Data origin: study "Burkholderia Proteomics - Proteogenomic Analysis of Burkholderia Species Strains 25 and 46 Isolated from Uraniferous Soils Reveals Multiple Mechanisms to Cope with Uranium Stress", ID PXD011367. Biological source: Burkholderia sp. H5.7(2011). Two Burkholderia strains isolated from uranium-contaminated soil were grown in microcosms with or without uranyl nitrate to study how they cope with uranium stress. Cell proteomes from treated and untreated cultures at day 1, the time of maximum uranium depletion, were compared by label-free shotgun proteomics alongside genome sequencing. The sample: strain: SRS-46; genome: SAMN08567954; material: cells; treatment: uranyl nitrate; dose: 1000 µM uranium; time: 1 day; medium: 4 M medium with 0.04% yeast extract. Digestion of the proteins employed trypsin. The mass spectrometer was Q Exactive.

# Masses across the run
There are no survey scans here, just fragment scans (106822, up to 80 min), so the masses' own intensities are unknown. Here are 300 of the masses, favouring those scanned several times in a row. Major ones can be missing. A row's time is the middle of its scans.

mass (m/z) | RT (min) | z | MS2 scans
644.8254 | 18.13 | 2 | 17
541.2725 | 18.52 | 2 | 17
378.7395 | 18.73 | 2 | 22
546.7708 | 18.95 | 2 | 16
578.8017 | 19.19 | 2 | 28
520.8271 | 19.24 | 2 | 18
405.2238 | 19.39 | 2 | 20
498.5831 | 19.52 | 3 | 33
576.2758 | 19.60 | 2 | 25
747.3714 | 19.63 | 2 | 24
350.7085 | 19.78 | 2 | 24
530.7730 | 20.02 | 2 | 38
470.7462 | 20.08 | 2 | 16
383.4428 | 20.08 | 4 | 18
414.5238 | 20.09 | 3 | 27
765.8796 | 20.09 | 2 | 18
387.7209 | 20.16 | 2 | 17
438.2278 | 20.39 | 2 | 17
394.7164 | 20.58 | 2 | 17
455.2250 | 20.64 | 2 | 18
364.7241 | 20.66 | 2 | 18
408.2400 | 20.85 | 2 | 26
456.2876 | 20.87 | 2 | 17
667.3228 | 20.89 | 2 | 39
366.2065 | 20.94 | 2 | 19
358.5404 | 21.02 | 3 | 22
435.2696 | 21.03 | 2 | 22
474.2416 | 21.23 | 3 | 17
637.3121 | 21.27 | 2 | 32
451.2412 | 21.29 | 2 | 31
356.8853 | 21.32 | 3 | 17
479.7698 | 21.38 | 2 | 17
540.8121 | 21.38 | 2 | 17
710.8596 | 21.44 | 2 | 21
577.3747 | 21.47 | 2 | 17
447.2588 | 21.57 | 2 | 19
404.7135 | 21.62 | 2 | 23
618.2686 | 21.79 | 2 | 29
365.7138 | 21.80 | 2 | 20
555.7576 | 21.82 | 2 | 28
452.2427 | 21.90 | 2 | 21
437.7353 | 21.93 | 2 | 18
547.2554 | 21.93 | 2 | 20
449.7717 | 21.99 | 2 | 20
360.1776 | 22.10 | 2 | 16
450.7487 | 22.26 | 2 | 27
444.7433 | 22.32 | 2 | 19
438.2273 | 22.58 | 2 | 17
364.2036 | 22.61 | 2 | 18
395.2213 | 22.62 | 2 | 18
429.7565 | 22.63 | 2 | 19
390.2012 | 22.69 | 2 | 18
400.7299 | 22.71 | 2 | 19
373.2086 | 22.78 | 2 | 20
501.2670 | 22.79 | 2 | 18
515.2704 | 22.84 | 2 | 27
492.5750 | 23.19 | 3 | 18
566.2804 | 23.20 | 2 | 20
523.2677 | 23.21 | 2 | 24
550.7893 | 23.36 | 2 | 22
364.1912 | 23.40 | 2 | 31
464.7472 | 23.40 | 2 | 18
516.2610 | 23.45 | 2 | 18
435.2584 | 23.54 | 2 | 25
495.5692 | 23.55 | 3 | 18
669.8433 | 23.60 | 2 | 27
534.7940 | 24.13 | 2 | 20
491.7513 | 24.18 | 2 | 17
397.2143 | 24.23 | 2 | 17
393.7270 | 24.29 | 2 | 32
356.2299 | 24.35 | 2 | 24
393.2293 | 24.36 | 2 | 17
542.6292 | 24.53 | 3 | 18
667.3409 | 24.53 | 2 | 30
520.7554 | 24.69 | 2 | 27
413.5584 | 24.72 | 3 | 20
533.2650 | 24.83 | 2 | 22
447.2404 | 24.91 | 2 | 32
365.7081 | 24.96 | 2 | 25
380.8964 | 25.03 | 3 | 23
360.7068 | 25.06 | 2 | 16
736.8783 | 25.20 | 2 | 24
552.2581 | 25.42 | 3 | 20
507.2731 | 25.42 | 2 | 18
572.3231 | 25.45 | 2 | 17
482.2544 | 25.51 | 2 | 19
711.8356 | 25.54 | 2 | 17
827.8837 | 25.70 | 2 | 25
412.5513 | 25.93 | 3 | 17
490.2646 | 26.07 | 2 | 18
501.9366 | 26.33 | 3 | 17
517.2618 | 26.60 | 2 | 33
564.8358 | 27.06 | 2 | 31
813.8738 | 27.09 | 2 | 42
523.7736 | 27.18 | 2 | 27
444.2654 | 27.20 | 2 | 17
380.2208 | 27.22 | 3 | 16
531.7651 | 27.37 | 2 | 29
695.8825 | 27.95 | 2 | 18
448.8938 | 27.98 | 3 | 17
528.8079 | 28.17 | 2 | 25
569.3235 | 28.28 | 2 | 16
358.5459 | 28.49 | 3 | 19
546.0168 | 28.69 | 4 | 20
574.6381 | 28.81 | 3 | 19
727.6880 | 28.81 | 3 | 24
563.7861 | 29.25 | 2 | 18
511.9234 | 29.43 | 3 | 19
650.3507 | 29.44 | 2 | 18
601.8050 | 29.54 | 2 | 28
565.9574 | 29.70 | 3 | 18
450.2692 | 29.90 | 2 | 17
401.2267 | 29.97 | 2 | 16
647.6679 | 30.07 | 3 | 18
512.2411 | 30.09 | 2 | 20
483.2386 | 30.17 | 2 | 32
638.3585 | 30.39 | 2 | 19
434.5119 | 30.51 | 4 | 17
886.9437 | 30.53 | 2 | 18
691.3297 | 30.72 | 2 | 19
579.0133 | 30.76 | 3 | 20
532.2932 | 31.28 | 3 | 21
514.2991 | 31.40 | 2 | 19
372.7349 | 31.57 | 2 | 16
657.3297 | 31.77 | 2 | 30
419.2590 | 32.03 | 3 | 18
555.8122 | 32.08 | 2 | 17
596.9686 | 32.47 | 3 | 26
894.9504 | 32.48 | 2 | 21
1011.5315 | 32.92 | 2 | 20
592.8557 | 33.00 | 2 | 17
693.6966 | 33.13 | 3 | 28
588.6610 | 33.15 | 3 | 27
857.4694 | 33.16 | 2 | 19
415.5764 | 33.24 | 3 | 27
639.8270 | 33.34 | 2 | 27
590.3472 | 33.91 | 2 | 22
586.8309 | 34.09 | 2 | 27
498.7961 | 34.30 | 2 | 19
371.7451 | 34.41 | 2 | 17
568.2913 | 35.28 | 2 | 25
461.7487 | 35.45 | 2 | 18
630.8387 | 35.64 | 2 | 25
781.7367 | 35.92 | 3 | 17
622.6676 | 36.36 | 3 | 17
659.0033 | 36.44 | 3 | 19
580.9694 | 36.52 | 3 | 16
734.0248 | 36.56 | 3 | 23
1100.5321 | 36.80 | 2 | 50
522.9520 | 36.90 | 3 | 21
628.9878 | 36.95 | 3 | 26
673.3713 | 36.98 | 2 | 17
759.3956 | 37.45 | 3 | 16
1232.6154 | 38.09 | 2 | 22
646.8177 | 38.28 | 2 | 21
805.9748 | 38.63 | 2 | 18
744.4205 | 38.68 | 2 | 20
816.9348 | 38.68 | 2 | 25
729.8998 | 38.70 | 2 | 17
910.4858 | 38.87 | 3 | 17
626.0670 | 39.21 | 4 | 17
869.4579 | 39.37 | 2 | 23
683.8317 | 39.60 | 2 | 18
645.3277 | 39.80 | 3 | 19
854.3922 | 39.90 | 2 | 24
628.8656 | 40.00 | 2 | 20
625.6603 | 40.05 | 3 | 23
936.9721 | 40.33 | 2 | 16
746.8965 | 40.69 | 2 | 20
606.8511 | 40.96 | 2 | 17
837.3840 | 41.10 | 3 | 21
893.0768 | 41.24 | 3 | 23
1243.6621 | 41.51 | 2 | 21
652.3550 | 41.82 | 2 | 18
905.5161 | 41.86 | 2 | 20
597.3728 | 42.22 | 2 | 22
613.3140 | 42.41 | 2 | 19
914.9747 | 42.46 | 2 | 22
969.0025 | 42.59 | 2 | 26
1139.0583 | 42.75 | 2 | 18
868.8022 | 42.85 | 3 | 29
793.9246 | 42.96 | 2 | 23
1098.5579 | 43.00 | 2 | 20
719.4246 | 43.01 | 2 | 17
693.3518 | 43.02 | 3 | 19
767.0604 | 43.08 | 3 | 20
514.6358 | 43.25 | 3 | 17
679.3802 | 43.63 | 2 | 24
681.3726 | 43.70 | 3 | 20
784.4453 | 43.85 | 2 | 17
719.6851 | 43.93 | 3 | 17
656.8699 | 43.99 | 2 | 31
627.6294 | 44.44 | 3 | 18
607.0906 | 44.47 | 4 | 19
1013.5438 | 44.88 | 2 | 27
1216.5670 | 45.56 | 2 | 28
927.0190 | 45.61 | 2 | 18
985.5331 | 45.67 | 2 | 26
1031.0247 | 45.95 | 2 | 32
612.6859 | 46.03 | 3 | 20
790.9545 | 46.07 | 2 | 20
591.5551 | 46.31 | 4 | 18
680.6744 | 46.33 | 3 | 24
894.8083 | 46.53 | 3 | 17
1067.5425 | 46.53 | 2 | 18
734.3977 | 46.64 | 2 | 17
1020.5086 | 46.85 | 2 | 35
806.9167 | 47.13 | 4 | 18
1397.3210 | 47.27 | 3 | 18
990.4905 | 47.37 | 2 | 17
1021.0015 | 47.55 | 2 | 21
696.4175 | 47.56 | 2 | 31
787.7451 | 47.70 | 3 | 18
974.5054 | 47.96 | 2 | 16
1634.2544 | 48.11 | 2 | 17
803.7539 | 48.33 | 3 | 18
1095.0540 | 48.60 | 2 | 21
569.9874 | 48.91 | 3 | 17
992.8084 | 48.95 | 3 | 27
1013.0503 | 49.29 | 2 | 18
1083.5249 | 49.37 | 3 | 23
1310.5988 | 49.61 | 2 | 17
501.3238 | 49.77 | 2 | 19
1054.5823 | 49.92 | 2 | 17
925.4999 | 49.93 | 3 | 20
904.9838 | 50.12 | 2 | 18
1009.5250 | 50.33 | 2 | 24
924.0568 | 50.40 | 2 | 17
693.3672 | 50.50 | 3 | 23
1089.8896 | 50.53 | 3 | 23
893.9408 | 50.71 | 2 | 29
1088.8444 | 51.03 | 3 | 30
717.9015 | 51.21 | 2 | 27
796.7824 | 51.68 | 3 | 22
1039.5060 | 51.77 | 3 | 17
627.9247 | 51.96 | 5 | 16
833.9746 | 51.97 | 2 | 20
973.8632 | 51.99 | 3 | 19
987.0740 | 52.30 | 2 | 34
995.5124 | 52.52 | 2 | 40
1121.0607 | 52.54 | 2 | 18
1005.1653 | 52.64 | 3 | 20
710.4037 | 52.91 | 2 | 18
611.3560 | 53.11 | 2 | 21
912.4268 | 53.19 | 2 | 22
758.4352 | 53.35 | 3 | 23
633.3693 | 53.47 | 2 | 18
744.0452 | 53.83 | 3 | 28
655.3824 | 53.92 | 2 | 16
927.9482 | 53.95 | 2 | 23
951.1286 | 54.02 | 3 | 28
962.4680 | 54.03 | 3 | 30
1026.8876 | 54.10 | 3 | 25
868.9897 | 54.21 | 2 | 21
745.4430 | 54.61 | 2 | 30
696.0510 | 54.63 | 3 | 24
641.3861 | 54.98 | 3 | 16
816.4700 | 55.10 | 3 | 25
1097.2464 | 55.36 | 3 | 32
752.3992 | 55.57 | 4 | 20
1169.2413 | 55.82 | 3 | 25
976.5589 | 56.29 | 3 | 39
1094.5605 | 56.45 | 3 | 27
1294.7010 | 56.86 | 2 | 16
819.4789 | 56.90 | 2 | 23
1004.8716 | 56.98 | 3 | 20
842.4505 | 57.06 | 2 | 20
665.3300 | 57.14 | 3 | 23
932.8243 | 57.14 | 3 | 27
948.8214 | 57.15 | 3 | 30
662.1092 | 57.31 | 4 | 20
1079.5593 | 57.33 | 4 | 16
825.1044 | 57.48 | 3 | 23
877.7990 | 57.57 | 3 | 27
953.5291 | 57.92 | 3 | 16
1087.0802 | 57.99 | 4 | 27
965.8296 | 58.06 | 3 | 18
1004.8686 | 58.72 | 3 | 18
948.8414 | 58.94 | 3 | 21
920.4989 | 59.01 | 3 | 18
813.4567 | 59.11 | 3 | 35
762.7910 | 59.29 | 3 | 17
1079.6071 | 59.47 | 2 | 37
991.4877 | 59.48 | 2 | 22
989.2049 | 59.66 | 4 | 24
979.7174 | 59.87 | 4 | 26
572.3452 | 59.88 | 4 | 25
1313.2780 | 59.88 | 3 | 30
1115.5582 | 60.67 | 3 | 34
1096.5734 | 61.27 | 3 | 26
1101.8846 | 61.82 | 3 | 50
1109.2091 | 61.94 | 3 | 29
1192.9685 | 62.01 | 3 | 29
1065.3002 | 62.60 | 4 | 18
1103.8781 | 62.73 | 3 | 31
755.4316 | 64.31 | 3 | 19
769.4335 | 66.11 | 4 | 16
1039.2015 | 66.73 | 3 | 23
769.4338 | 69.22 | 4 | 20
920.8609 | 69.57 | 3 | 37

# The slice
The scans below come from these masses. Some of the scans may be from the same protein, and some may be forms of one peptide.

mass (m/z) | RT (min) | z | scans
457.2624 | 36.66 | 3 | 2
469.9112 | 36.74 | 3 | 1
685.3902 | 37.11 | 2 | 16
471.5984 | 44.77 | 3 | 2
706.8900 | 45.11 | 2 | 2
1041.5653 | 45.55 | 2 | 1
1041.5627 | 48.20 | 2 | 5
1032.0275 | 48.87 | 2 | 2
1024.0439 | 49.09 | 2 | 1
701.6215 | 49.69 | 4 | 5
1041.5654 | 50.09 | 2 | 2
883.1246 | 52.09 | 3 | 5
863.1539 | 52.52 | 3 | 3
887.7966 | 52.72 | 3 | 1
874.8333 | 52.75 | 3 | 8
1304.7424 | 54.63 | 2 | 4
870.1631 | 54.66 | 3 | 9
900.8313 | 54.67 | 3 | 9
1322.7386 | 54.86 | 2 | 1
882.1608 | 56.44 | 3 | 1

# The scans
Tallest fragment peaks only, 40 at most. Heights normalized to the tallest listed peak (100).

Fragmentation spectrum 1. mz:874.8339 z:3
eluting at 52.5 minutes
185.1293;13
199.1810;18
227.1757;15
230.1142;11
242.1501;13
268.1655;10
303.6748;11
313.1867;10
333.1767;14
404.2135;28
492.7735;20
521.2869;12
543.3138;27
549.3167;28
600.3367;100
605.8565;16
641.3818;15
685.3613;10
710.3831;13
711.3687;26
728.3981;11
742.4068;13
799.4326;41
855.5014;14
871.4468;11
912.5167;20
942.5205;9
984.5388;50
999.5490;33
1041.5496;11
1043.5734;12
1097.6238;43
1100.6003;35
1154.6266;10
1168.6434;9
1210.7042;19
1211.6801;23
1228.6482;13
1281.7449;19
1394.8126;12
Interpreted peaks:
185.1293 → internal IA
199.1810 → a_2
227.1757 → b_2
230.1142 → internal TQ
242.1501 → internal LQ
268.1655 → internal PVA
313.1867 → internal ALQ
333.1767 → y_2
404.2135 → y_3
492.7735 → b_9++
549.3167 → b_10++
600.3367 → y_5
605.8565 → b_11++
641.3818 → b_12++
710.3831 → y_6-H2O
711.3687 → y_6-NH3
728.3981 → y_6
855.5014 → b_8
942.5205 → y_8
984.5388 → b_9
1041.5496 → y_19++
1097.6238 → b_10
1100.6003 → y_10
1210.7042 → b_11
1228.6482 → y_11
1281.7449 → b_12
1394.8126 → b_13
First choice: LLSVKDAQELIALQASLTQPVAE[+57.0215]K 75%
Source protein: a variant or close relative of Phasin (PHA-granule associated protein) (VL15_23155, A0A0J5WHF0, Burkholderia cepacia), if the peptide is right

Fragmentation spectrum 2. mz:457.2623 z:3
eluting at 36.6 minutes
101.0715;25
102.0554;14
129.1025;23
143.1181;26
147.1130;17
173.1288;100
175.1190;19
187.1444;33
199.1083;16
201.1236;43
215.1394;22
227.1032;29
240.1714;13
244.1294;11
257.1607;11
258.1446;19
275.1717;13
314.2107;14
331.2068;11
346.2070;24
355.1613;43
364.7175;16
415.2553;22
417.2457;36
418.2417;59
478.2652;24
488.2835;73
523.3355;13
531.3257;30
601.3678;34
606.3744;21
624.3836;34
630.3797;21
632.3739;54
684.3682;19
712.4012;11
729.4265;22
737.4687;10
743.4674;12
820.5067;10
Interpreted peaks:
101.0715 → immonium Q
102.0554 → immonium E
129.1025 → y_1-H2O
147.1130 → y_1
173.1288 → a_2
187.1444 → internal LT-CO
199.1083 → internal TP
201.1236 → b_2
215.1394 → internal LT
227.1032 → internal PE
257.1607 → y_2-H2O
258.1446 → y_2-NH3
275.1717 → y_2
314.2107 → b_3
346.2070 → y_3
355.1613 → internal PEQ
415.2553 → b_4
417.2457 → y_4
478.2652 → y_9++
488.2835 → y_5
601.3678 → y_6
712.4012 → y_7-NH3
729.4265 → y_7
First choice: SLLTPEQIAAAQK 99%
Source protein: Phasin (PHA-granule associated protein) (VL15_23155, A0A0J5WHF0, Burkholderia cepacia)

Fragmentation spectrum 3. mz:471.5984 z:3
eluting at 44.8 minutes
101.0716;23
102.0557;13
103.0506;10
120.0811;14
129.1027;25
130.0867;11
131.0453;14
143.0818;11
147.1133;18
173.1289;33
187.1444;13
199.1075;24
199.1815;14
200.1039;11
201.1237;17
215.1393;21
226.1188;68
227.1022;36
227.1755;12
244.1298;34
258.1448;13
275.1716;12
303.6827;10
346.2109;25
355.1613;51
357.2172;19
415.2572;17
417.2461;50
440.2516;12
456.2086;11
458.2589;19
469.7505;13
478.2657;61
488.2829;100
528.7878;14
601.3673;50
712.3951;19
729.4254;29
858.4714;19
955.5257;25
Compared with scan 2, the neutral mass is about 43.01 Da heavier. Shared peaks include scan 2's y_1, y_2, y_3, y_4, y_5, y_6, y_7 and y_9++. Shifted by that mass: that scan's b_2 to 244.1298, b_3 to 357.2172, b_4 to 458.2589.
Interpreted peaks:
101.0716 → immonium Q
102.0557 → immonium E
103.0506 → a_1
129.1027 → y_1-H2O
130.0867 → y_1-NH3
131.0453 → b_1
143.0818 → internal AA
147.1133 → y_1
187.1444 → internal LT-CO
199.1075 → internal TP
199.1815 → internal LL-CO
200.1039 → internal AQ
215.1393 → internal LT
226.1188 → b_2-H2O
227.1022 → internal PE
227.1755 → internal LL
244.1298 → b_2
258.1448 → y_2-NH3
275.1716 → y_2
346.2109 → y_3
355.1613 → internal PEQ
357.2172 → b_3
417.2461 → y_4
440.2516 → b_4-H2O
456.2086 → internal TPEQ
458.2589 → b_4
469.7505 → y_9-NH3++
478.2657 → y_9++
488.2829 → y_5
528.7878 → y_10++
601.3673 → y_6
712.3951 → y_7-NH3
729.4254 → y_7
858.4714 → y_8
955.5257 → y_9
First choice: [+43.0058]-SLLTPEQIAAAQK 90%
Source protein: Phasin (PHA-granule associated protein) (VL15_23155, A0A0J5WHF0, Burkholderia cepacia)

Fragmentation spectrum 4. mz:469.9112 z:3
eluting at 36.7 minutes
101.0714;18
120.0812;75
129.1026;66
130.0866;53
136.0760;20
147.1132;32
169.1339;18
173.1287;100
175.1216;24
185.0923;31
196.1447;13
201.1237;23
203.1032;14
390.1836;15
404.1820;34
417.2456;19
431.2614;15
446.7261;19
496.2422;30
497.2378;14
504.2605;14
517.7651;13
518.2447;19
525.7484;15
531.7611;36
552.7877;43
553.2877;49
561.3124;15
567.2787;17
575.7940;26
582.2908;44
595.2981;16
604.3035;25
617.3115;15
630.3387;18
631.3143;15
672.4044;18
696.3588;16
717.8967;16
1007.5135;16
Interpreted peaks:
101.0714 → immonium Q
129.1026 → y_1-H2O
130.0866 → y_1-NH3
147.1132 → y_1
173.1287 → a_2
201.1237 → b_2
417.2456 → y_4
497.2378 → y_9++
595.2981 → y_11-H2O++
604.3035 → y_11++
First choice: SLLTPEQIAAAQK plus a calcium ion in place of two protons (+37.947 Da), site not determined 40%
Source protein: Phasin (PHA-granule associated protein) (VL15_23155, A0A0J5WHF0, Burkholderia cepacia), if the peptide is right

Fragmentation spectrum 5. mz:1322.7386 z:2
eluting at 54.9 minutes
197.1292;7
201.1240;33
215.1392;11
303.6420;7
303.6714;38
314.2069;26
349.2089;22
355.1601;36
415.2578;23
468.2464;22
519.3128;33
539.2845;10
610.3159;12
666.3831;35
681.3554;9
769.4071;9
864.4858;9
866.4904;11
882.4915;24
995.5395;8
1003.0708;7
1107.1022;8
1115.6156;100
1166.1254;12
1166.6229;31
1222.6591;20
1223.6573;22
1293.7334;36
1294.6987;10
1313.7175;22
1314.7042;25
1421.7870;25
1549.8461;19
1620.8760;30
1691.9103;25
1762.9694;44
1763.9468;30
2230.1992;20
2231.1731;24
Against scan 2, the neutral mass is about 1274.70 Da heavier. Recurring here: scan 2's b_2, b_3 and b_4. Moved by the same mass: scan 2's y_1 to 1421.7870 (y_13 here), y_2 to 1549.8461 (y_14 here), y_3 to 1620.8760 (y_15 here), y_4 to 1691.9103 (y_16 here), y_5 to 1762.9694 (y_17 here).
Interpreted peaks:
197.1292 → internal LT-H2O
201.1240 → b_2
215.1392 → internal LT
314.2069 → b_3
349.2089 → y_3
355.1601 → internal PEQ
415.2578 → b_4
468.2464 → internal PEQI
519.3128 → y_5
539.2845 → internal PEQIA
610.3159 → internal PEQIAA
666.3831 → y_6
769.4071 → b_7
864.4858 → b_8-H2O
866.4904 → y_8
882.4915 → b_8
995.5395 → y_9
1107.1022 → y_21-NH3++
1115.6156 → y_21++
1166.1254 → y_22++
1166.6229 → y_22++ M+1
1222.6591 → y_11
1223.6573 → b_12
1313.7175 → precursor-H2O++
1421.7870 → y_13
1549.8461 → y_14
1620.8760 → y_15
1691.9103 → y_16
1762.9694 → y_17
2230.1992 → y_21
First choice: SLLTPEQIAAAQKANLESLFGLTTK 99%
Source protein: Phasin (PHA-granule associated protein) (VL15_23155, A0A0J5WHF0, Burkholderia cepacia)

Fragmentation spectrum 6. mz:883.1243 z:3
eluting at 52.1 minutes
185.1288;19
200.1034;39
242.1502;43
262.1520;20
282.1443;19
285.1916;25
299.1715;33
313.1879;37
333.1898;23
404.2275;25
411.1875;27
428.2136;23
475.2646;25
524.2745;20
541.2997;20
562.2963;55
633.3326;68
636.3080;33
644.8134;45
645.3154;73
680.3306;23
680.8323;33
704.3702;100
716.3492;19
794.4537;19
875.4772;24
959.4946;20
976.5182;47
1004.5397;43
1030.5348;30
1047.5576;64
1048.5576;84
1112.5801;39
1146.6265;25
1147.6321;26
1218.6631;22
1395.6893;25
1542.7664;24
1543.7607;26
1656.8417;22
Interpreted peaks:
185.1288 → internal IA
200.1034 → b_2
242.1502 → internal AAV
262.1520 → y_2
282.1443 → b_3-NH3
299.1715 → b_3
313.1879 → internal AAAV
333.1898 → y_3
404.2275 → y_4
411.1875 → b_4-NH3
428.2136 → b_4
475.2646 → y_5
541.2997 → b_5
562.2963 → y_6
633.3326 → y_7
704.3702 → y_8
875.4772 → y_9
959.4946 → y_10-NH3
976.5182 → y_10
1030.5348 → y_11-NH3
1047.5576 → y_11
1048.5576 → y_11 M+1
1146.6265 → y_12
1147.6321 → y_12 M+1
First choice: QAVEIAETNFNAAAAVATK[+43.0058]AASAAASR 90%
Source protein: a variant or close relative of Phasin (PHA-granule associated protein) (VL15_23155, A0A0J5WHF0, Burkholderia cepacia)

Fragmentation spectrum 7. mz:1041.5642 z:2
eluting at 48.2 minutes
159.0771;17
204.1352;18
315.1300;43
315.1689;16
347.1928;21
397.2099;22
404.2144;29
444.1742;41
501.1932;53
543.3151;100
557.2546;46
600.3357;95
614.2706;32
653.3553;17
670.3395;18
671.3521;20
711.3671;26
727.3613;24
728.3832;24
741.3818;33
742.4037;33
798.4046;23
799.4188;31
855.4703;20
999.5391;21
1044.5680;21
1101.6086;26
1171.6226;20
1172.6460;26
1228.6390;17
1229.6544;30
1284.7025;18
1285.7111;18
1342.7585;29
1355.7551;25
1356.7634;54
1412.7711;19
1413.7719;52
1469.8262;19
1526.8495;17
Interpreted peaks:
159.0771 → a_2
315.1300 → b_3
315.1689 → y_2-H2O
404.2144 → y_3
444.1742 → b_4
557.2546 → b_5
600.3357 → y_5
670.3395 → b_6
711.3671 → y_6-NH3
728.3832 → y_6
741.3818 → b_7
1228.6390 → y_11
1412.7711 → y_13
First choice: DAQELIALQASLTQPVAE[+57.0215]K 55%; DAQELIALQASLTQPVAEK[+57.0215] 20%
Source protein: a variant or close relative of Phasin (PHA-granule associated protein) (VL15_23155, A0A0J5WHF0, Burkholderia cepacia), if the peptide is right

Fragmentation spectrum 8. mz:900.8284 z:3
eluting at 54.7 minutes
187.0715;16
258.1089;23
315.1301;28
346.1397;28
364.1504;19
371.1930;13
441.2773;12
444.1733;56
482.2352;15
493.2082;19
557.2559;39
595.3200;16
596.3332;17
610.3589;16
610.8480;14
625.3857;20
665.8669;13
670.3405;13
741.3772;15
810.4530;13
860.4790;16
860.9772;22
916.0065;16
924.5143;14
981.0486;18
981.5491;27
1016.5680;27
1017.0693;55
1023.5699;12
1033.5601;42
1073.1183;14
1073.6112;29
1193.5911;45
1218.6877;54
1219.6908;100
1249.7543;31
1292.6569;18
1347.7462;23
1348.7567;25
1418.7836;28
Interpreted peaks: nothing assigned
First choice: no reliable match

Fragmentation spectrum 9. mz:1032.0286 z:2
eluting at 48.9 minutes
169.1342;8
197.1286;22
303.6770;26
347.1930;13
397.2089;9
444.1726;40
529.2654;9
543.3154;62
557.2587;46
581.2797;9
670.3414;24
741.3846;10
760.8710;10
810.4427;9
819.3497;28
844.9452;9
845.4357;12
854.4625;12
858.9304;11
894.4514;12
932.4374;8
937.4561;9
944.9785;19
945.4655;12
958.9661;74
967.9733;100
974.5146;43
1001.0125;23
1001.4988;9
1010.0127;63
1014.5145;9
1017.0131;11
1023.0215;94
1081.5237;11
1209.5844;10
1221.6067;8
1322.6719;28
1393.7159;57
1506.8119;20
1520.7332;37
Interpreted peaks: nothing assigned
First choice: unknown

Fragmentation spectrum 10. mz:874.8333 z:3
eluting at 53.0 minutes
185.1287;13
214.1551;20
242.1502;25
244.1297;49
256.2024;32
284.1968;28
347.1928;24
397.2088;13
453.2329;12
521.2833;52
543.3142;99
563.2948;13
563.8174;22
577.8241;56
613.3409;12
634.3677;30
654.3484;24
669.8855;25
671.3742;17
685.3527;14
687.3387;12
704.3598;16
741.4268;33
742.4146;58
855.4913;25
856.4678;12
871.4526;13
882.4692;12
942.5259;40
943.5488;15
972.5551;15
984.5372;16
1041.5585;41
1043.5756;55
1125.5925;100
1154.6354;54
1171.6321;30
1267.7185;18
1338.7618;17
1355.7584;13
Interpreted peaks:
185.1287 → internal IA
214.1551 → internal LQ-CO
242.1502 → internal LQ
244.1297 → internal KD
347.1928 → y_3
397.2088 → internal PVAE
521.2833 → b_9++
543.3142 → y_5
577.8241 → b_10++
634.3677 → b_11++
654.3484 → y_6-NH3
669.8855 → b_12++
671.3742 → y_6
855.4913 → b_8
1041.5585 → b_9
1043.5756 → y_10
1154.6354 → b_10
1171.6321 → y_11
1267.7185 → b_11
1338.7618 → b_12
1355.7584 → y_13
First choice: LLSVKDAQE[+57.0215]LIALQASLTQPVAEK 20%; [+57.0215]-LLSVKDAQELIALQASLTQPVAEK 10%
Source protein: a variant or close relative of Phasin (PHA-granule associated protein) (VL15_23155, A0A0J5WHF0, Burkholderia cepacia), if the peptide is right

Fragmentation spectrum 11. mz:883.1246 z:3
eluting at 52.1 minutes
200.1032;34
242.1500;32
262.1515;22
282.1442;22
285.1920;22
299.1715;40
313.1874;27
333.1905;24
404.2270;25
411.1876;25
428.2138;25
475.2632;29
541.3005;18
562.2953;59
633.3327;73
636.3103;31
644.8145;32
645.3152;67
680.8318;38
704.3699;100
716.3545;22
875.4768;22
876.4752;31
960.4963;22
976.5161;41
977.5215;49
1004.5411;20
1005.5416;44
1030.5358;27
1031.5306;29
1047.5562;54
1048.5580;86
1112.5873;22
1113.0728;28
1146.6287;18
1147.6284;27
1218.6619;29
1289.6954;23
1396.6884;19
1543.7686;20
The same precursor as scan 6 and at about the same time. Shared peaks include that scan's y_5, y_6, y_7, y_8, y_9, y_10, y_11 and y_12.
Interpreted peaks:
200.1032 → b_2
242.1500 → internal AAV
262.1515 → y_2
282.1442 → b_3-NH3
299.1715 → b_3
313.1874 → internal AAAV
333.1905 → y_3
404.2270 → y_4
411.1876 → b_4-NH3
428.2138 → b_4
475.2632 → y_5
541.3005 → b_5
562.2953 → y_6
633.3327 → y_7
704.3699 → y_8
875.4768 → y_9
976.5161 → y_10
977.5215 → y_10 M+1
1030.5358 → y_11-NH3
1031.5306 → y_11-NH3 M+1
1047.5562 → y_11
1146.6287 → y_12
First choice: QAVEIAETNFNAAAAVATK[+43.0058]AASAAASR 90%
Source protein: a variant or close relative of Phasin (PHA-granule associated protein) (VL15_23155, A0A0J5WHF0, Burkholderia cepacia)

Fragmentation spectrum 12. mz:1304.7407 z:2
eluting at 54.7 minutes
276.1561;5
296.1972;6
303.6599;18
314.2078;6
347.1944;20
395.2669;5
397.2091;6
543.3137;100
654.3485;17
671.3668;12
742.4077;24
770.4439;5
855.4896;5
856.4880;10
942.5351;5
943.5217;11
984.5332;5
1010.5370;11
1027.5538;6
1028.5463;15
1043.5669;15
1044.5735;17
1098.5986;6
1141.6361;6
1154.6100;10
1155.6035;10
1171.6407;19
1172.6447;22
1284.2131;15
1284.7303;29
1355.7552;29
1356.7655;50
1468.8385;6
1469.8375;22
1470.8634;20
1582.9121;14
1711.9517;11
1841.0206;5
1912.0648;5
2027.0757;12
Interpreted peaks:
276.1561 → y_2
296.1972 → b_3-H2O
314.2078 → b_3
347.1944 → y_3
395.2669 → b_4-H2O
397.2091 → internal PVAE
543.3137 → y_5
654.3485 → y_6-NH3
671.3668 → y_6
770.4439 → b_7
1027.5538 → b_9
1043.5669 → y_10
1044.5735 → y_10 M+1
1098.5986 → y_20++
1154.6100 → y_11-NH3
1155.6035 → y_11-NH3 M+1
1171.6407 → y_11
1172.6447 → y_11 M+1
1284.7303 → y_12
1355.7552 → y_13
1468.8385 → y_14
First choice: LLSVK[+43.0058]DAQELIALQASLTQPVAEK 90%
Source protein: a variant or close relative of Phasin (PHA-granule associated protein) (VL15_23155, A0A0J5WHF0, Burkholderia cepacia)

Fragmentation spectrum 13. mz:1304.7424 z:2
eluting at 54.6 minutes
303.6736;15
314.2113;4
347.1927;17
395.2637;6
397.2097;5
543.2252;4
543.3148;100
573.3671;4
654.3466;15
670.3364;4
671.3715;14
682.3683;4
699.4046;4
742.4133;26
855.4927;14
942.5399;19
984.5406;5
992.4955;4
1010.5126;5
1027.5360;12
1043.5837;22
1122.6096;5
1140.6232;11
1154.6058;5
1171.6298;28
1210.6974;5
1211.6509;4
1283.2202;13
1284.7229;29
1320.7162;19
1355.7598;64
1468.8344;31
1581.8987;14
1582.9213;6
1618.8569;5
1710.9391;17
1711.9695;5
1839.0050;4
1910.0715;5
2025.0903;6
Same precursor as scan 12 and at about the same time. Shared peaks include that scan's y_3, y_5, y_6, y_10, y_11, y_12, y_13 and y_14.
Interpreted peaks:
314.2113 → b_3
347.1927 → y_3
395.2637 → b_4-H2O
397.2097 → internal PVAE
543.3148 → y_5
654.3466 → y_6-NH3
671.3715 → y_6
682.3683 → b_6-NH3
699.4046 → b_6
1010.5126 → b_9-NH3
1027.5360 → b_9
1043.5837 → y_10
1122.6096 → b_10-H2O
1140.6232 → b_10
1154.6058 → y_11-NH3
1171.6298 → y_11
1284.7229 → y_12
1355.7598 → y_13
1468.8344 → y_14
1581.8987 → y_15
1710.9391 → y_16
1839.0050 → y_17
1910.0715 → y_18
2025.0903 → y_19
First choice: LLSVK[+43.0058]DAQELIALQASLTQPVAEK 90%
Source protein: a variant or close relative of Phasin (PHA-granule associated protein) (VL15_23155, A0A0J5WHF0, Burkholderia cepacia)

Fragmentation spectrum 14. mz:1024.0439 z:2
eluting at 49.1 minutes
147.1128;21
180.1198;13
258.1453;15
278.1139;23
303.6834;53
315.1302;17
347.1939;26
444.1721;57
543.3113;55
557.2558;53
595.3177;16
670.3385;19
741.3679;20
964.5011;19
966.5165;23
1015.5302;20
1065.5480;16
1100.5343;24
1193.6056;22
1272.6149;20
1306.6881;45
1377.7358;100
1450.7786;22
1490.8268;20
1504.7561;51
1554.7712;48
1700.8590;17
Interpreted peaks: nothing assigned
First choice: unassigned

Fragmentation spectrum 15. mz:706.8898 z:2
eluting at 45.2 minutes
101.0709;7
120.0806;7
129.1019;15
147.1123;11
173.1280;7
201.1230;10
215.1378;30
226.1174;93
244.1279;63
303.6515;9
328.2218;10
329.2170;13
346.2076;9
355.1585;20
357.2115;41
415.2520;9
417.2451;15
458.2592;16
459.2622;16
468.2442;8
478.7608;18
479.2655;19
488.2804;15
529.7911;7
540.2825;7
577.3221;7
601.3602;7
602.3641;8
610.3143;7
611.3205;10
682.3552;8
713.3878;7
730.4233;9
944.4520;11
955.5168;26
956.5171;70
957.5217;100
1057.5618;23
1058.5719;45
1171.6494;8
Same neutral mass as scan 3, at another charge and at about the same time. Recurring here: that scan's b_3, b_4, y_1, y_3, y_4, y_5, y_6 and y_9.
Interpreted peaks:
101.0709 → immonium Q
129.1019 → y_1-H2O
147.1123 → y_1
226.1174 → b_2-H2O
244.1279 → b_2
328.2218 → internal LLT
329.2170 → a_3
346.2076 → y_3
355.1585 → internal PEQ
357.2115 → b_3
417.2451 → y_4
458.2592 → b_4
468.2442 → internal PEQI
488.2804 → y_5
601.3602 → y_6
610.3143 → internal PEQIAA
955.5168 → y_9
First choice: [+43.0058]-SLLTPEQIAAAQK 90%
Source protein: Phasin (PHA-granule associated protein) (VL15_23155, A0A0J5WHF0, Burkholderia cepacia)

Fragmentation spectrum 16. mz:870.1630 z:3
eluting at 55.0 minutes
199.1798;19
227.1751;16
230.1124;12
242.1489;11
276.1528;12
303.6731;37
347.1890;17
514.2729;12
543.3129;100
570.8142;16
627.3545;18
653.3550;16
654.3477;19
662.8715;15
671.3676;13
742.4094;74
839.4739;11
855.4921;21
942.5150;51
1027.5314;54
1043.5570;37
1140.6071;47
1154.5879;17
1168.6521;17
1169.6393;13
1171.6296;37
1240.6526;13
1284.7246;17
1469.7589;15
Same neutral mass and time as scan 12, whose b_9, y_2, y_3, y_5, y_6, y_10, y_11 and y_12 recur. So this is probably the same peptide, though this scan can't settle it alone.
Interpreted peaks: nothing assigned
First choice: no reliable match

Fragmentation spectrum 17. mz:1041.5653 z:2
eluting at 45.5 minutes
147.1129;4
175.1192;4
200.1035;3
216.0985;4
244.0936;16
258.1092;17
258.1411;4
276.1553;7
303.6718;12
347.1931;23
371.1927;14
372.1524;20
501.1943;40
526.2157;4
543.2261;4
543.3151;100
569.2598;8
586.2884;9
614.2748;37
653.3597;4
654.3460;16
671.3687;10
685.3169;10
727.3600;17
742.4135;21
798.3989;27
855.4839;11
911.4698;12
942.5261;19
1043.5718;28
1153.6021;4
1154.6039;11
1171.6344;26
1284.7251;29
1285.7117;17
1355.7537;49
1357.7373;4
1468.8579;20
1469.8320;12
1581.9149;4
Compared with scan 12, this peptide measures about 526.35 Da lighter. Recurring here: that scan's y_2, y_3, y_5, y_6, y_10, y_11, y_12 and y_13. Shifted by that mass: that scan's b_7 to 244.0936 (b_2 here), b_9 to 501.1943 (b_4 here).
Interpreted peaks:
147.1129 → y_1
200.1035 → internal AQ
216.0985 → a_2
244.0936 → b_2
258.1092 → internal QE
258.1411 → y_2-H2O
276.1553 → y_2
347.1931 → y_3
371.1927 → internal QEL
372.1524 → b_3
501.1943 → b_4
543.3151 → y_5
614.2748 → b_5
653.3597 → y_6-H2O
654.3460 → y_6-NH3
671.3687 → y_6
727.3600 → b_6
798.3989 → b_7
1043.5718 → y_10
1154.6039 → y_11-NH3
1171.6344 → y_11
1284.7251 → y_12
1355.7537 → y_13
1581.9149 → y_15
First choice: [+57.0215]-DAQELIALQASLTQPVAEK 65%; D[+57.0215]AQELIALQASLTQPVAEK 10%
Source protein: a variant or close relative of Phasin (PHA-granule associated protein) (VL15_23155, A0A0J5WHF0, Burkholderia cepacia), if the peptide is right

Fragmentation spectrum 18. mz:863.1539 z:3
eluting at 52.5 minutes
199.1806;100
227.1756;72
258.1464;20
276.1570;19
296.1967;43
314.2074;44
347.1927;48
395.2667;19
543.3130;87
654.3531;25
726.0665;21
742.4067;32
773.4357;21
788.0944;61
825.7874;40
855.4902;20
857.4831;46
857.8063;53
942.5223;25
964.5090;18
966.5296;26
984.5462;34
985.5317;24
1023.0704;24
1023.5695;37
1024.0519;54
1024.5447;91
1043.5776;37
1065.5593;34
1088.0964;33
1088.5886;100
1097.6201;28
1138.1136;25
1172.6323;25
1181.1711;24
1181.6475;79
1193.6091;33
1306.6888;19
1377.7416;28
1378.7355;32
Interpreted peaks: nothing assigned
First choice: unassigned

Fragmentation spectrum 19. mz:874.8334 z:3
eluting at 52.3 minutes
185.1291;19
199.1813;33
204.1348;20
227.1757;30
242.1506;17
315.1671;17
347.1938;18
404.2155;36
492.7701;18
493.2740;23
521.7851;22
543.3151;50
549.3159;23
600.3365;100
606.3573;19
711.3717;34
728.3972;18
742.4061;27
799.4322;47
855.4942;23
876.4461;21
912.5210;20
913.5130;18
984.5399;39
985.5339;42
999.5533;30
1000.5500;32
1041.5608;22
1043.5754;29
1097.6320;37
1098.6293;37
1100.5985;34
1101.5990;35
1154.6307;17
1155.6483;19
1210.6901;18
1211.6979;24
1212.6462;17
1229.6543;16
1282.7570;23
Interpreted peaks:
185.1291 → internal IA
199.1813 → a_2
227.1757 → b_2
242.1506 → internal LQ
315.1671 → y_2-H2O
404.2155 → y_3
492.7701 → b_9++
549.3159 → b_10++
600.3365 → y_5
711.3717 → y_6-NH3
728.3972 → y_6
855.4942 → b_8
984.5399 → b_9
1041.5608 → y_19++
1097.6320 → b_10
1098.6293 → b_10 M+1
1100.5985 → y_10
1101.5990 → y_10 M+1
First choice: LLSVKDAQELIALQASLTQPVAE[+57.0215]K 25%; LLSVKDAQELIALQASLTQPVAEK[+57.0215] 10%
Source protein: a variant or close relative of Phasin (PHA-granule associated protein) (VL15_23155, A0A0J5WHF0, Burkholderia cepacia), if the peptide is right

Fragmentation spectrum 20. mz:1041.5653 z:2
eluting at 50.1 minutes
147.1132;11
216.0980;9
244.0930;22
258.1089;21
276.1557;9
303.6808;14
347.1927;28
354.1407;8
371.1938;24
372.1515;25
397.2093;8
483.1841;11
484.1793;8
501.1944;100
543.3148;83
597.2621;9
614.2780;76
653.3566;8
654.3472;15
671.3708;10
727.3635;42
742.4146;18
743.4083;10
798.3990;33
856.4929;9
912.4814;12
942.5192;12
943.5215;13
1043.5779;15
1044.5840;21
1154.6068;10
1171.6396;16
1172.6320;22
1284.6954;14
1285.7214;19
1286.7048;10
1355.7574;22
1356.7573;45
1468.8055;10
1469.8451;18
Compared with scan 12, this peptide measures about 526.35 Da lighter. Recurring here: scan 12's y_2, y_3, y_5, y_6, y_10, y_11 and y_13. Shifted by that mass: scan 12's b_7 to 244.0930 (b_2 here), b_9 to 501.1944 (b_4 here).
Interpreted peaks:
147.1132 → y_1
216.0980 → a_2
244.0930 → b_2
258.1089 → internal QE
276.1557 → y_2
347.1927 → y_3
354.1407 → b_3-H2O
371.1938 → internal QEL
372.1515 → b_3
397.2093 → internal PVAE
483.1841 → b_4-H2O
501.1944 → b_4
543.3148 → y_5
614.2780 → b_5
653.3566 → y_6-H2O
654.3472 → y_6-NH3
671.3708 → y_6
727.3635 → b_6
798.3990 → b_7
1043.5779 → y_10
1154.6068 → y_11-NH3
1171.6396 → y_11
1355.7574 → y_13
First choice: [+57.0215]-DAQELIALQASLTQPVAEK 60%; D[+57.0215]AQELIALQASLTQPVAEK 15%
Source protein: a variant or close relative of Phasin (PHA-granule associated protein) (VL15_23155, A0A0J5WHF0, Burkholderia cepacia), if the peptide is right

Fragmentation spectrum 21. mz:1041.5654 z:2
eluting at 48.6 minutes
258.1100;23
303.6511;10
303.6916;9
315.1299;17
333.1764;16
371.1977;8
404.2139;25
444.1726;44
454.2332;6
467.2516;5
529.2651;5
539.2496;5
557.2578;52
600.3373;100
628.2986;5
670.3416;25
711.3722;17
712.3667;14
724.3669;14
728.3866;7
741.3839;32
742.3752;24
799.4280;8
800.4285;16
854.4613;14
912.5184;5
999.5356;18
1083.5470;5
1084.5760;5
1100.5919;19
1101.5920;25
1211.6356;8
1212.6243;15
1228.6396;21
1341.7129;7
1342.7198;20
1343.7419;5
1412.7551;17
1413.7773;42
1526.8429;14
Interpreted peaks:
258.1100 → internal QE
315.1299 → b_3
333.1764 → y_2
404.2139 → y_3
444.1726 → b_4
529.2651 → a_5
539.2496 → b_5-H2O
557.2578 → b_5
600.3373 → y_5
670.3416 → b_6
711.3722 → y_6-NH3
728.3866 → y_6
741.3839 → b_7
854.4613 → b_8
1100.5919 → y_10
1101.5920 → y_10 M+1
1211.6356 → y_11-NH3
1228.6396 → y_11
1412.7551 → y_13
First choice: DAQELIALQASLTQPVAE[+57.0215]K 75%
Source protein: a variant or close relative of Phasin (PHA-granule associated protein) (VL15_23155, A0A0J5WHF0, Burkholderia cepacia), if the peptide is right

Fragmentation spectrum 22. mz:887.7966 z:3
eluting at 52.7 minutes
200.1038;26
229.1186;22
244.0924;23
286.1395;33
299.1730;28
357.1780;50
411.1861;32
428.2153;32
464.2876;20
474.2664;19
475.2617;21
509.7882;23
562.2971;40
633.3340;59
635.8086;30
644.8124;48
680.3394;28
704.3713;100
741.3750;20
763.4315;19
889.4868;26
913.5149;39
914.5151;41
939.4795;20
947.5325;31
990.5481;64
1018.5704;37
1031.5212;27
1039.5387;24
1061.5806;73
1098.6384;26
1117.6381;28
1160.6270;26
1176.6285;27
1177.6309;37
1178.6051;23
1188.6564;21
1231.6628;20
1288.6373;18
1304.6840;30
Against scan 11, the neutral mass is about 14.02 Da heavier. The peaks in common include that scan's b_2, b_3, b_4, y_5, y_6, y_7 and y_8. Moved by the same mass: that scan's y_9 to 889.4868, y_10 to 990.5481, y_11 to 1061.5806, y_12 to 1160.6270.
Interpreted peaks:
200.1038 → b_2
229.1186 → internal VE
299.1730 → b_3
411.1861 → b_4-NH3
428.2153 → b_4
475.2617 → y_5
562.2971 → y_6
633.3340 → y_7
704.3713 → y_8
741.3750 → b_7
889.4868 → y_9
990.5481 → y_10
1061.5806 → y_11
1160.6270 → y_12
1231.6628 → y_13
1288.6373 → b_12
First choice: QAVEIAETNFNAAAAVATK[+57.0215]AASAAASR 90%
Source protein: a variant or close relative of Phasin (PHA-granule associated protein) (VL15_23155, A0A0J5WHF0, Burkholderia cepacia)

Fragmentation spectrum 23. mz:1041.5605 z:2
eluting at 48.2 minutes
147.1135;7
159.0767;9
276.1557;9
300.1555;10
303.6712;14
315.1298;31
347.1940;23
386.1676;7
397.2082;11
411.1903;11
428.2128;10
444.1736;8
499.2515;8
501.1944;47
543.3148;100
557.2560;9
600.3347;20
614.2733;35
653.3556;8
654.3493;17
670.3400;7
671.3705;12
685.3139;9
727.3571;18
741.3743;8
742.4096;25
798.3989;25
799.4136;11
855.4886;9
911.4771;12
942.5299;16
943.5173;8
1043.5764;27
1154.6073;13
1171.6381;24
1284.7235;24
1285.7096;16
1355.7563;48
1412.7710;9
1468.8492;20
Relative to scan 12, the neutral mass is about 526.36 Da lighter. Recurring here: that scan's y_3, y_5, y_6, y_10, y_11, y_12, y_13 and y_14. Moved by the same mass: that scan's b_9 to 501.1944 (b_4 here).
Interpreted peaks:
147.1135 → y_1
159.0767 → a_2
276.1557 → y_2
300.1555 → internal E[+57.0215]L
315.1298 → b_3
347.1940 → y_3
386.1676 → internal AQE[+57.0215]
397.2082 → internal PVAE
428.2128 → internal QE[+57.0215]L
499.2515 → internal AQE[+57.0215]L
501.1944 → b_4
543.3148 → y_5
614.2733 → b_5
653.3556 → y_6-H2O
654.3493 → y_6-NH3
671.3705 → y_6
727.3571 → b_6
798.3989 → b_7
911.4771 → b_8
1043.5764 → y_10
1154.6073 → y_11-NH3
1171.6381 → y_11
1284.7235 → y_12
1355.7563 → y_13
1468.8492 → y_14
First choice: DAQE[+57.0215]LIALQASLTQPVAEK 70%
Source protein: a variant or close relative of Phasin (PHA-granule associated protein) (VL15_23155, A0A0J5WHF0, Burkholderia cepacia), if the peptide is right

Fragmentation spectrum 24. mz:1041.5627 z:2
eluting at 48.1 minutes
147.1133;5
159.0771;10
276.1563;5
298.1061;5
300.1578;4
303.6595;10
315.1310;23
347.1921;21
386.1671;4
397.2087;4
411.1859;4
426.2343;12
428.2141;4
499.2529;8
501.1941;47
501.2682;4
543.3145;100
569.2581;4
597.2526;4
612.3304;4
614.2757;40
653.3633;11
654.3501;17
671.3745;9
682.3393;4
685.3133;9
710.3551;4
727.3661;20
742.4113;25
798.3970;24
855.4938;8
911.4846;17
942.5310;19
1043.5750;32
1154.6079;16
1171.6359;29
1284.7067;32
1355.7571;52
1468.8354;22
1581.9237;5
Compared with scan 12, this peptide measures about 526.36 Da lighter. The peaks in common include that scan's y_3, y_5, y_6, y_10, y_11, y_12, y_13 and y_14. Shifted by that mass: that scan's b_9 to 501.1941 (b_4 here).
Interpreted peaks:
147.1133 → y_1
159.0771 → a_2
276.1563 → y_2
298.1061 → b_3-NH3
300.1578 → internal E[+57.0215]L
315.1310 → b_3
347.1921 → y_3
386.1671 → internal AQE[+57.0215]
397.2087 → internal PVAE
426.2343 → internal TQPV
428.2141 → internal QE[+57.0215]L
499.2529 → internal AQE[+57.0215]L
501.1941 → b_4
543.3145 → y_5
597.2526 → b_5-NH3
614.2757 → b_5
653.3633 → y_6-H2O
654.3501 → y_6-NH3
671.3745 → y_6
727.3661 → b_6
798.3970 → b_7
911.4846 → b_8
1043.5750 → y_10
1154.6079 → y_11-NH3
1171.6359 → y_11
1284.7067 → y_12
1355.7571 → y_13
1468.8354 → y_14
1581.9237 → y_15
First choice: DAQE[+57.0215]LIALQASLTQPVAEK 90%
Source protein: a variant or close relative of Phasin (PHA-granule associated protein) (VL15_23155, A0A0J5WHF0, Burkholderia cepacia)

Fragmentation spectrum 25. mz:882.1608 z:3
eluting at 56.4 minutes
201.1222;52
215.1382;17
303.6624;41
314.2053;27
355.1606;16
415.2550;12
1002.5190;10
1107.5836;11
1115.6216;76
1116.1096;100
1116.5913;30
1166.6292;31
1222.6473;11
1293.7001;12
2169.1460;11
The same neutral mass as scan 5, at another charge, but 2 min later. Shared peaks include scan 5's b_2, b_3, b_4, y_11 and y_21++.
Interpreted peaks:
201.1222 → b_2
215.1382 → internal LT
314.2053 → b_3
355.1606 → internal PEQ
415.2550 → b_4
1115.6216 → y_21++
1222.6473 → y_11
1293.7001 → y_12
First choice: SLLTPEQIAAAQKANLESLFGLTTK 60%
Source protein: Phasin (PHA-granule associated protein) (VL15_23155, A0A0J5WHF0, Burkholderia cepacia), if the peptide is right

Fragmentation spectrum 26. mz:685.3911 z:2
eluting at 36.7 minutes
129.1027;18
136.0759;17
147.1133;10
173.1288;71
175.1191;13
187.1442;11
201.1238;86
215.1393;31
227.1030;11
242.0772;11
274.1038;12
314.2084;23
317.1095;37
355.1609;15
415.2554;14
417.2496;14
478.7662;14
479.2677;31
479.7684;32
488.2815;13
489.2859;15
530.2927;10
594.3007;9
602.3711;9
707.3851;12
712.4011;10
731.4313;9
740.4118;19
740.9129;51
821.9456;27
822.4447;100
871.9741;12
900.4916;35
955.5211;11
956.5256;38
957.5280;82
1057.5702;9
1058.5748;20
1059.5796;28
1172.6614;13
The same neutral mass as scan 2, at another charge and at about the same time. Recurring here: that scan's b_2, b_3, b_4, y_1, y_4 and y_5.
Interpreted peaks:
129.1027 → y_1-H2O
147.1133 → y_1
173.1288 → a_2
201.1238 → b_2
314.2084 → b_3
355.1609 → internal PEQ
415.2554 → b_4
417.2496 → y_4
488.2815 → y_5
712.4011 → y_7-NH3
955.5211 → y_9
First choice: SLLTPEQIAAAQK 99%
Source protein: Phasin (PHA-granule associated protein) (VL15_23155, A0A0J5WHF0, Burkholderia cepacia)

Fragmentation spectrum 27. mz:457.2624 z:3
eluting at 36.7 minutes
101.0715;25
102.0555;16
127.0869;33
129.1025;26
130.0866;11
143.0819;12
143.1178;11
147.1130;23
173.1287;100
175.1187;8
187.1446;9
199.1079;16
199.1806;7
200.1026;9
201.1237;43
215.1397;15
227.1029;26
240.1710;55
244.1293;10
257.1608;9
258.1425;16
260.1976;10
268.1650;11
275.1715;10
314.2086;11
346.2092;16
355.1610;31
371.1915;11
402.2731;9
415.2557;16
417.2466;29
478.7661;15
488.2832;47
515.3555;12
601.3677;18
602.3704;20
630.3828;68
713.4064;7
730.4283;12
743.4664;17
Same precursor as scan 2 and at about the same time. Shared peaks include scan 2's b_3, b_4, y_1, y_2, y_3, y_4, y_5 and y_6.
Interpreted peaks:
101.0715 → immonium Q
102.0555 → immonium E
129.1025 → y_1-H2O
130.0866 → y_1-NH3
143.0819 → internal AA
147.1130 → y_1
173.1287 → a_2
187.1446 → internal LT-CO
199.1079 → internal TP
200.1026 → internal AQ
201.1237 → b_2
215.1397 → internal LT
227.1029 → internal PE
257.1608 → y_2-H2O
258.1425 → y_2-NH3
275.1715 → y_2
314.2086 → b_3
346.2092 → y_3
355.1610 → internal PEQ
371.1915 → internal EQI
415.2557 → b_4
417.2466 → y_4
488.2832 → y_5
601.3677 → y_6
First choice: SLLTPEQIAAAQK 99%
Source protein: Phasin (PHA-granule associated protein) (VL15_23155, A0A0J5WHF0, Burkholderia cepacia)

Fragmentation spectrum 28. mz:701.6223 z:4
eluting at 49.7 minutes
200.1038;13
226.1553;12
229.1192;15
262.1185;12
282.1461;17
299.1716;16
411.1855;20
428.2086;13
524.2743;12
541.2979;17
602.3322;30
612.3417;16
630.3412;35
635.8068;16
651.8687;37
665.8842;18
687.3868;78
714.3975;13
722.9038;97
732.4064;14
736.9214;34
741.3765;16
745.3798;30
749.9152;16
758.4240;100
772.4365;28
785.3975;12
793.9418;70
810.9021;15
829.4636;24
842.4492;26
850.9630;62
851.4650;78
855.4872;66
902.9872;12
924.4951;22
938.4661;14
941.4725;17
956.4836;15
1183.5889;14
Compared with scan 11, this peptide measures about 156.11 Da heavier. The peaks in common include scan 11's b_2, b_3, b_4 and b_5.
Interpreted peaks:
200.1038 → b_2
229.1192 → internal VE
262.1185 → internal NF
282.1461 → b_3-NH3
299.1716 → b_3
411.1855 → b_4-NH3
428.2086 → b_4
524.2743 → b_5-NH3
541.2979 → b_5
602.3322 → y_12++
612.3417 → b_6
651.8687 → y_13++
687.3868 → y_14++
714.3975 → y_15-NH3++
722.9038 → y_15++
741.3765 → b_7
749.9152 → y_16-NH3++
758.4240 → y_16++
793.9418 → y_17++
850.9630 → y_18++
851.4650 → y_18++ M+1
924.4951 → y_19++
938.4661 → b_9-H2O
First choice: QAVEIAETNFNAAAAVATK[+43.0058]AASAAASRR 80%
Source protein: a variant or close relative of Phasin (PHA-granule associated protein) (VL15_23155, A0A0J5WHF0, Burkholderia cepacia), if the peptide is right

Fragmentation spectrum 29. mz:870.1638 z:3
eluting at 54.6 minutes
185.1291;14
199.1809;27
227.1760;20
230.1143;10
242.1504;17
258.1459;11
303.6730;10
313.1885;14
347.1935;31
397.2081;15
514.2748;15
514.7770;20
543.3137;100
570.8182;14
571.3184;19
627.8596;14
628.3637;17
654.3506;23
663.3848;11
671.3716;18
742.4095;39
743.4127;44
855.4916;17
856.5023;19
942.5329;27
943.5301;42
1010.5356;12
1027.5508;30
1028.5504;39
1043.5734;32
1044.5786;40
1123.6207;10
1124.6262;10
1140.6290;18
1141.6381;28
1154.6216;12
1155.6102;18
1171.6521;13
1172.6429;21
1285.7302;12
Interpreted peaks:
185.1291 → internal IA
199.1809 → a_2
227.1760 → b_2
230.1143 → internal TQ
242.1504 → internal LQ
258.1459 → y_2-H2O
313.1885 → internal ALQ
347.1935 → y_3
397.2081 → internal PVAE
514.2748 → b_9++
543.3137 → y_5
570.8182 → b_10++
571.3184 → b_10++ M+1
654.3506 → y_6-NH3
671.3716 → y_6
1027.5508 → b_9
1043.5734 → y_10
1044.5786 → y_10 M+1
1140.6290 → b_10
1154.6216 → y_11-NH3
1171.6521 → y_11
First choice: LLSVK[+43.0058]DAQELIALQASLTQPVAEK 25%
Source protein: a variant or close relative of Phasin (PHA-granule associated protein) (VL15_23155, A0A0J5WHF0, Burkholderia cepacia), if the peptide is right

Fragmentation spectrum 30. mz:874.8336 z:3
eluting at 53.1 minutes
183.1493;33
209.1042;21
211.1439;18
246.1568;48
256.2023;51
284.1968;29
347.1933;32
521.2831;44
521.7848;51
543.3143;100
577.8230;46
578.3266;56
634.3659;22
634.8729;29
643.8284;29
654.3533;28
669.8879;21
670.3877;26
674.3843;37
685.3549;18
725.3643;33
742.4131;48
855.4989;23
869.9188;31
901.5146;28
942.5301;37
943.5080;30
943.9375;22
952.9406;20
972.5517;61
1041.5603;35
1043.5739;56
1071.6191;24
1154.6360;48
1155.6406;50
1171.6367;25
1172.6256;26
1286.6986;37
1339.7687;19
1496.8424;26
Interpreted peaks:
256.2023 → a_2
284.1968 → b_2
347.1933 → y_3
521.2831 → b_9++
521.7848 → b_9++ M+1
543.3143 → y_5
577.8230 → b_10++
578.3266 → b_10++ M+1
634.3659 → b_11++
634.8729 → b_11++ M+1
654.3533 → y_6-NH3
669.8879 → b_12++
670.3877 → b_12++ M+1
1041.5603 → b_9
1043.5739 → y_10
1154.6360 → b_10
1155.6406 → b_10 M+1
1171.6367 → y_11
First choice: [+57.0215]-LLSVKDAQELIALQASLTQPVAEK 15%; LLSVKDAQE[+57.0215]LIALQASLTQPVAEK 15%
Source protein: a variant or close relative of Phasin (PHA-granule associated protein) (VL15_23155, A0A0J5WHF0, Burkholderia cepacia), if the peptide is right

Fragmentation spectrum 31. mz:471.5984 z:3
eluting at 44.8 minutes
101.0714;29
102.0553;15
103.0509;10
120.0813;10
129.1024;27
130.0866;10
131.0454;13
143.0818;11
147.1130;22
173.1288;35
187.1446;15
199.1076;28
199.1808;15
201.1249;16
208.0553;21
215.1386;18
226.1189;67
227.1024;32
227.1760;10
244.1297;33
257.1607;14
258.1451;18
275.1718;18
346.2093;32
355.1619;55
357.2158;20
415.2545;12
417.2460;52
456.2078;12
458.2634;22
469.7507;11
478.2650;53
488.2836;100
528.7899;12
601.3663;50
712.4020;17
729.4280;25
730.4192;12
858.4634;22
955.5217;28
Same precursor as scan 3 and at about the same time. Shared peaks include that scan's y_4, y_5, y_6, y_7, y_8, y_9, y_9++ and y_10++.
Interpreted peaks:
101.0714 → immonium Q
102.0553 → immonium E
103.0509 → a_1
129.1024 → y_1-H2O
130.0866 → y_1-NH3
131.0454 → b_1
143.0818 → internal AA
147.1130 → y_1
187.1446 → internal LT-CO
199.1076 → internal TP
199.1808 → internal LL-CO
215.1386 → internal LT
226.1189 → b_2-H2O
227.1024 → internal PE
227.1760 → internal LL
244.1297 → b_2
257.1607 → y_2-H2O
258.1451 → y_2-NH3
275.1718 → y_2
346.2093 → y_3
355.1619 → internal PEQ
357.2158 → b_3
417.2460 → y_4
456.2078 → internal TPEQ
458.2634 → b_4
469.7507 → y_9-NH3++
478.2650 → y_9++
488.2836 → y_5
528.7899 → y_10++
601.3663 → y_6
712.4020 → y_7-NH3
729.4280 → y_7
858.4634 → y_8
955.5217 → y_9
First choice: [+43.0058]-SLLTPEQIAAAQK 90%
Source protein: Phasin (PHA-granule associated protein) (VL15_23155, A0A0J5WHF0, Burkholderia cepacia)

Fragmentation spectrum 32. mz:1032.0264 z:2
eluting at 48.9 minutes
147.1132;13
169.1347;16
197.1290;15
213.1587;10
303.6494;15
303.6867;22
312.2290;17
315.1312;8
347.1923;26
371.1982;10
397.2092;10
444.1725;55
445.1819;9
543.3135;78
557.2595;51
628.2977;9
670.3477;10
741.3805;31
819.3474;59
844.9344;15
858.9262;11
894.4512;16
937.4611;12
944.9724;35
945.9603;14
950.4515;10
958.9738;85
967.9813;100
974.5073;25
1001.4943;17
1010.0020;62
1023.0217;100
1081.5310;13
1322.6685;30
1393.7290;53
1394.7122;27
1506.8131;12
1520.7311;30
Interpreted peaks: nothing assigned
First choice: no reliable match

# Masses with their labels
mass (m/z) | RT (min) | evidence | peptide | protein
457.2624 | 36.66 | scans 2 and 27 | SLLTPEQIAAAQK | Phasin (PHA-granule associated protein) (A0A0J5WHF0)
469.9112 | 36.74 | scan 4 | SLLTPEQIAAAQK + a calcium ion in place of two protons (+37.947 Da) (site open) (only a guess) | Phasin (PHA-granule associated protein) (A0A0J5WHF0), if the peptide is right
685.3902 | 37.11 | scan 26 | SLLTPEQIAAAQK | Phasin (PHA-granule associated protein) (A0A0J5WHF0)
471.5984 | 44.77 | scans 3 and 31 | [+43.0058]-SLLTPEQIAAAQK | Phasin (PHA-granule associated protein) (A0A0J5WHF0)
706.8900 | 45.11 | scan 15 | [+43.0058]-SLLTPEQIAAAQK | Phasin (PHA-granule associated protein) (A0A0J5WHF0)
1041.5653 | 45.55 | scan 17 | [+57.0215]-DAQELIALQASLTQPVAEK (uncertain) | a variant or close relative of Phasin (PHA-granule associated protein) (A0A0J5WHF0), if the peptide is right
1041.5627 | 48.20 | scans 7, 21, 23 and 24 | DAQE[+57.0215]LIALQASLTQPVAEK | a variant or close relative of Phasin (PHA-granule associated protein) (A0A0J5WHF0)
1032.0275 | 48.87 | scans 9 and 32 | not assigned | -
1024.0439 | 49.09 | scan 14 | not assigned | -
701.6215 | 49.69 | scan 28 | QAVEIAETNFNAAAAVATK[+43.0058]AASAAASRR (uncertain) | a variant or close relative of Phasin (PHA-granule associated protein) (A0A0J5WHF0), if the peptide is right
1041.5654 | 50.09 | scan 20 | [+57.0215]-DAQELIALQASLTQPVAEK (uncertain) | a variant or close relative of Phasin (PHA-granule associated protein) (A0A0J5WHF0), if the peptide is right
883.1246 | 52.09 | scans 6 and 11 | QAVEIAETNFNAAAAVATK[+43.0058]AASAAASR | a variant or close relative of Phasin (PHA-granule associated protein) (A0A0J5WHF0)
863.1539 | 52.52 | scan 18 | not assigned | -
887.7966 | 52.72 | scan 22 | QAVEIAETNFNAAAAVATK[+57.0215]AASAAASR | a variant or close relative of Phasin (PHA-granule associated protein) (A0A0J5WHF0)
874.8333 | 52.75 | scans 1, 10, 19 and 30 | LLSVKDAQELIALQASLTQPVAE[+57.0215]K (uncertain) | a variant or close relative of Phasin (PHA-granule associated protein) (A0A0J5WHF0), if the peptide is right
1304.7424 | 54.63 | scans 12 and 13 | LLSVK[+43.0058]DAQELIALQASLTQPVAEK | a variant or close relative of Phasin (PHA-granule associated protein) (A0A0J5WHF0)
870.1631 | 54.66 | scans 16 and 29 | LLSVK[+43.0058]DAQELIALQASLTQPVAEK (only a guess) | a variant or close relative of Phasin (PHA-granule associated protein) (A0A0J5WHF0), if the peptide is right
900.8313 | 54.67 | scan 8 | not assigned | -
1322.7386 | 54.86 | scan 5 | SLLTPEQIAAAQKANLESLFGLTTK | Phasin (PHA-granule associated protein) (A0A0J5WHF0)
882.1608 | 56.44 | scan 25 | SLLTPEQIAAAQKANLESLFGLTTK (uncertain) | Phasin (PHA-granule associated protein) (A0A0J5WHF0), if the peptide is right

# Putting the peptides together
- Scans 2, 3, 5, 6, 11, 12, 13, 15, 22, 24, 26, 27 and 31: 5 peptides of Phasin (PHA-granule associated protein) (VL15_23155, A0A0J5WHF0, Burkholderia cepacia) or of its close relatives. Scans 1, 4, 7, 10, 17, 19, 20, 21, 23, 25, 28, 29 and 30 may belong here too.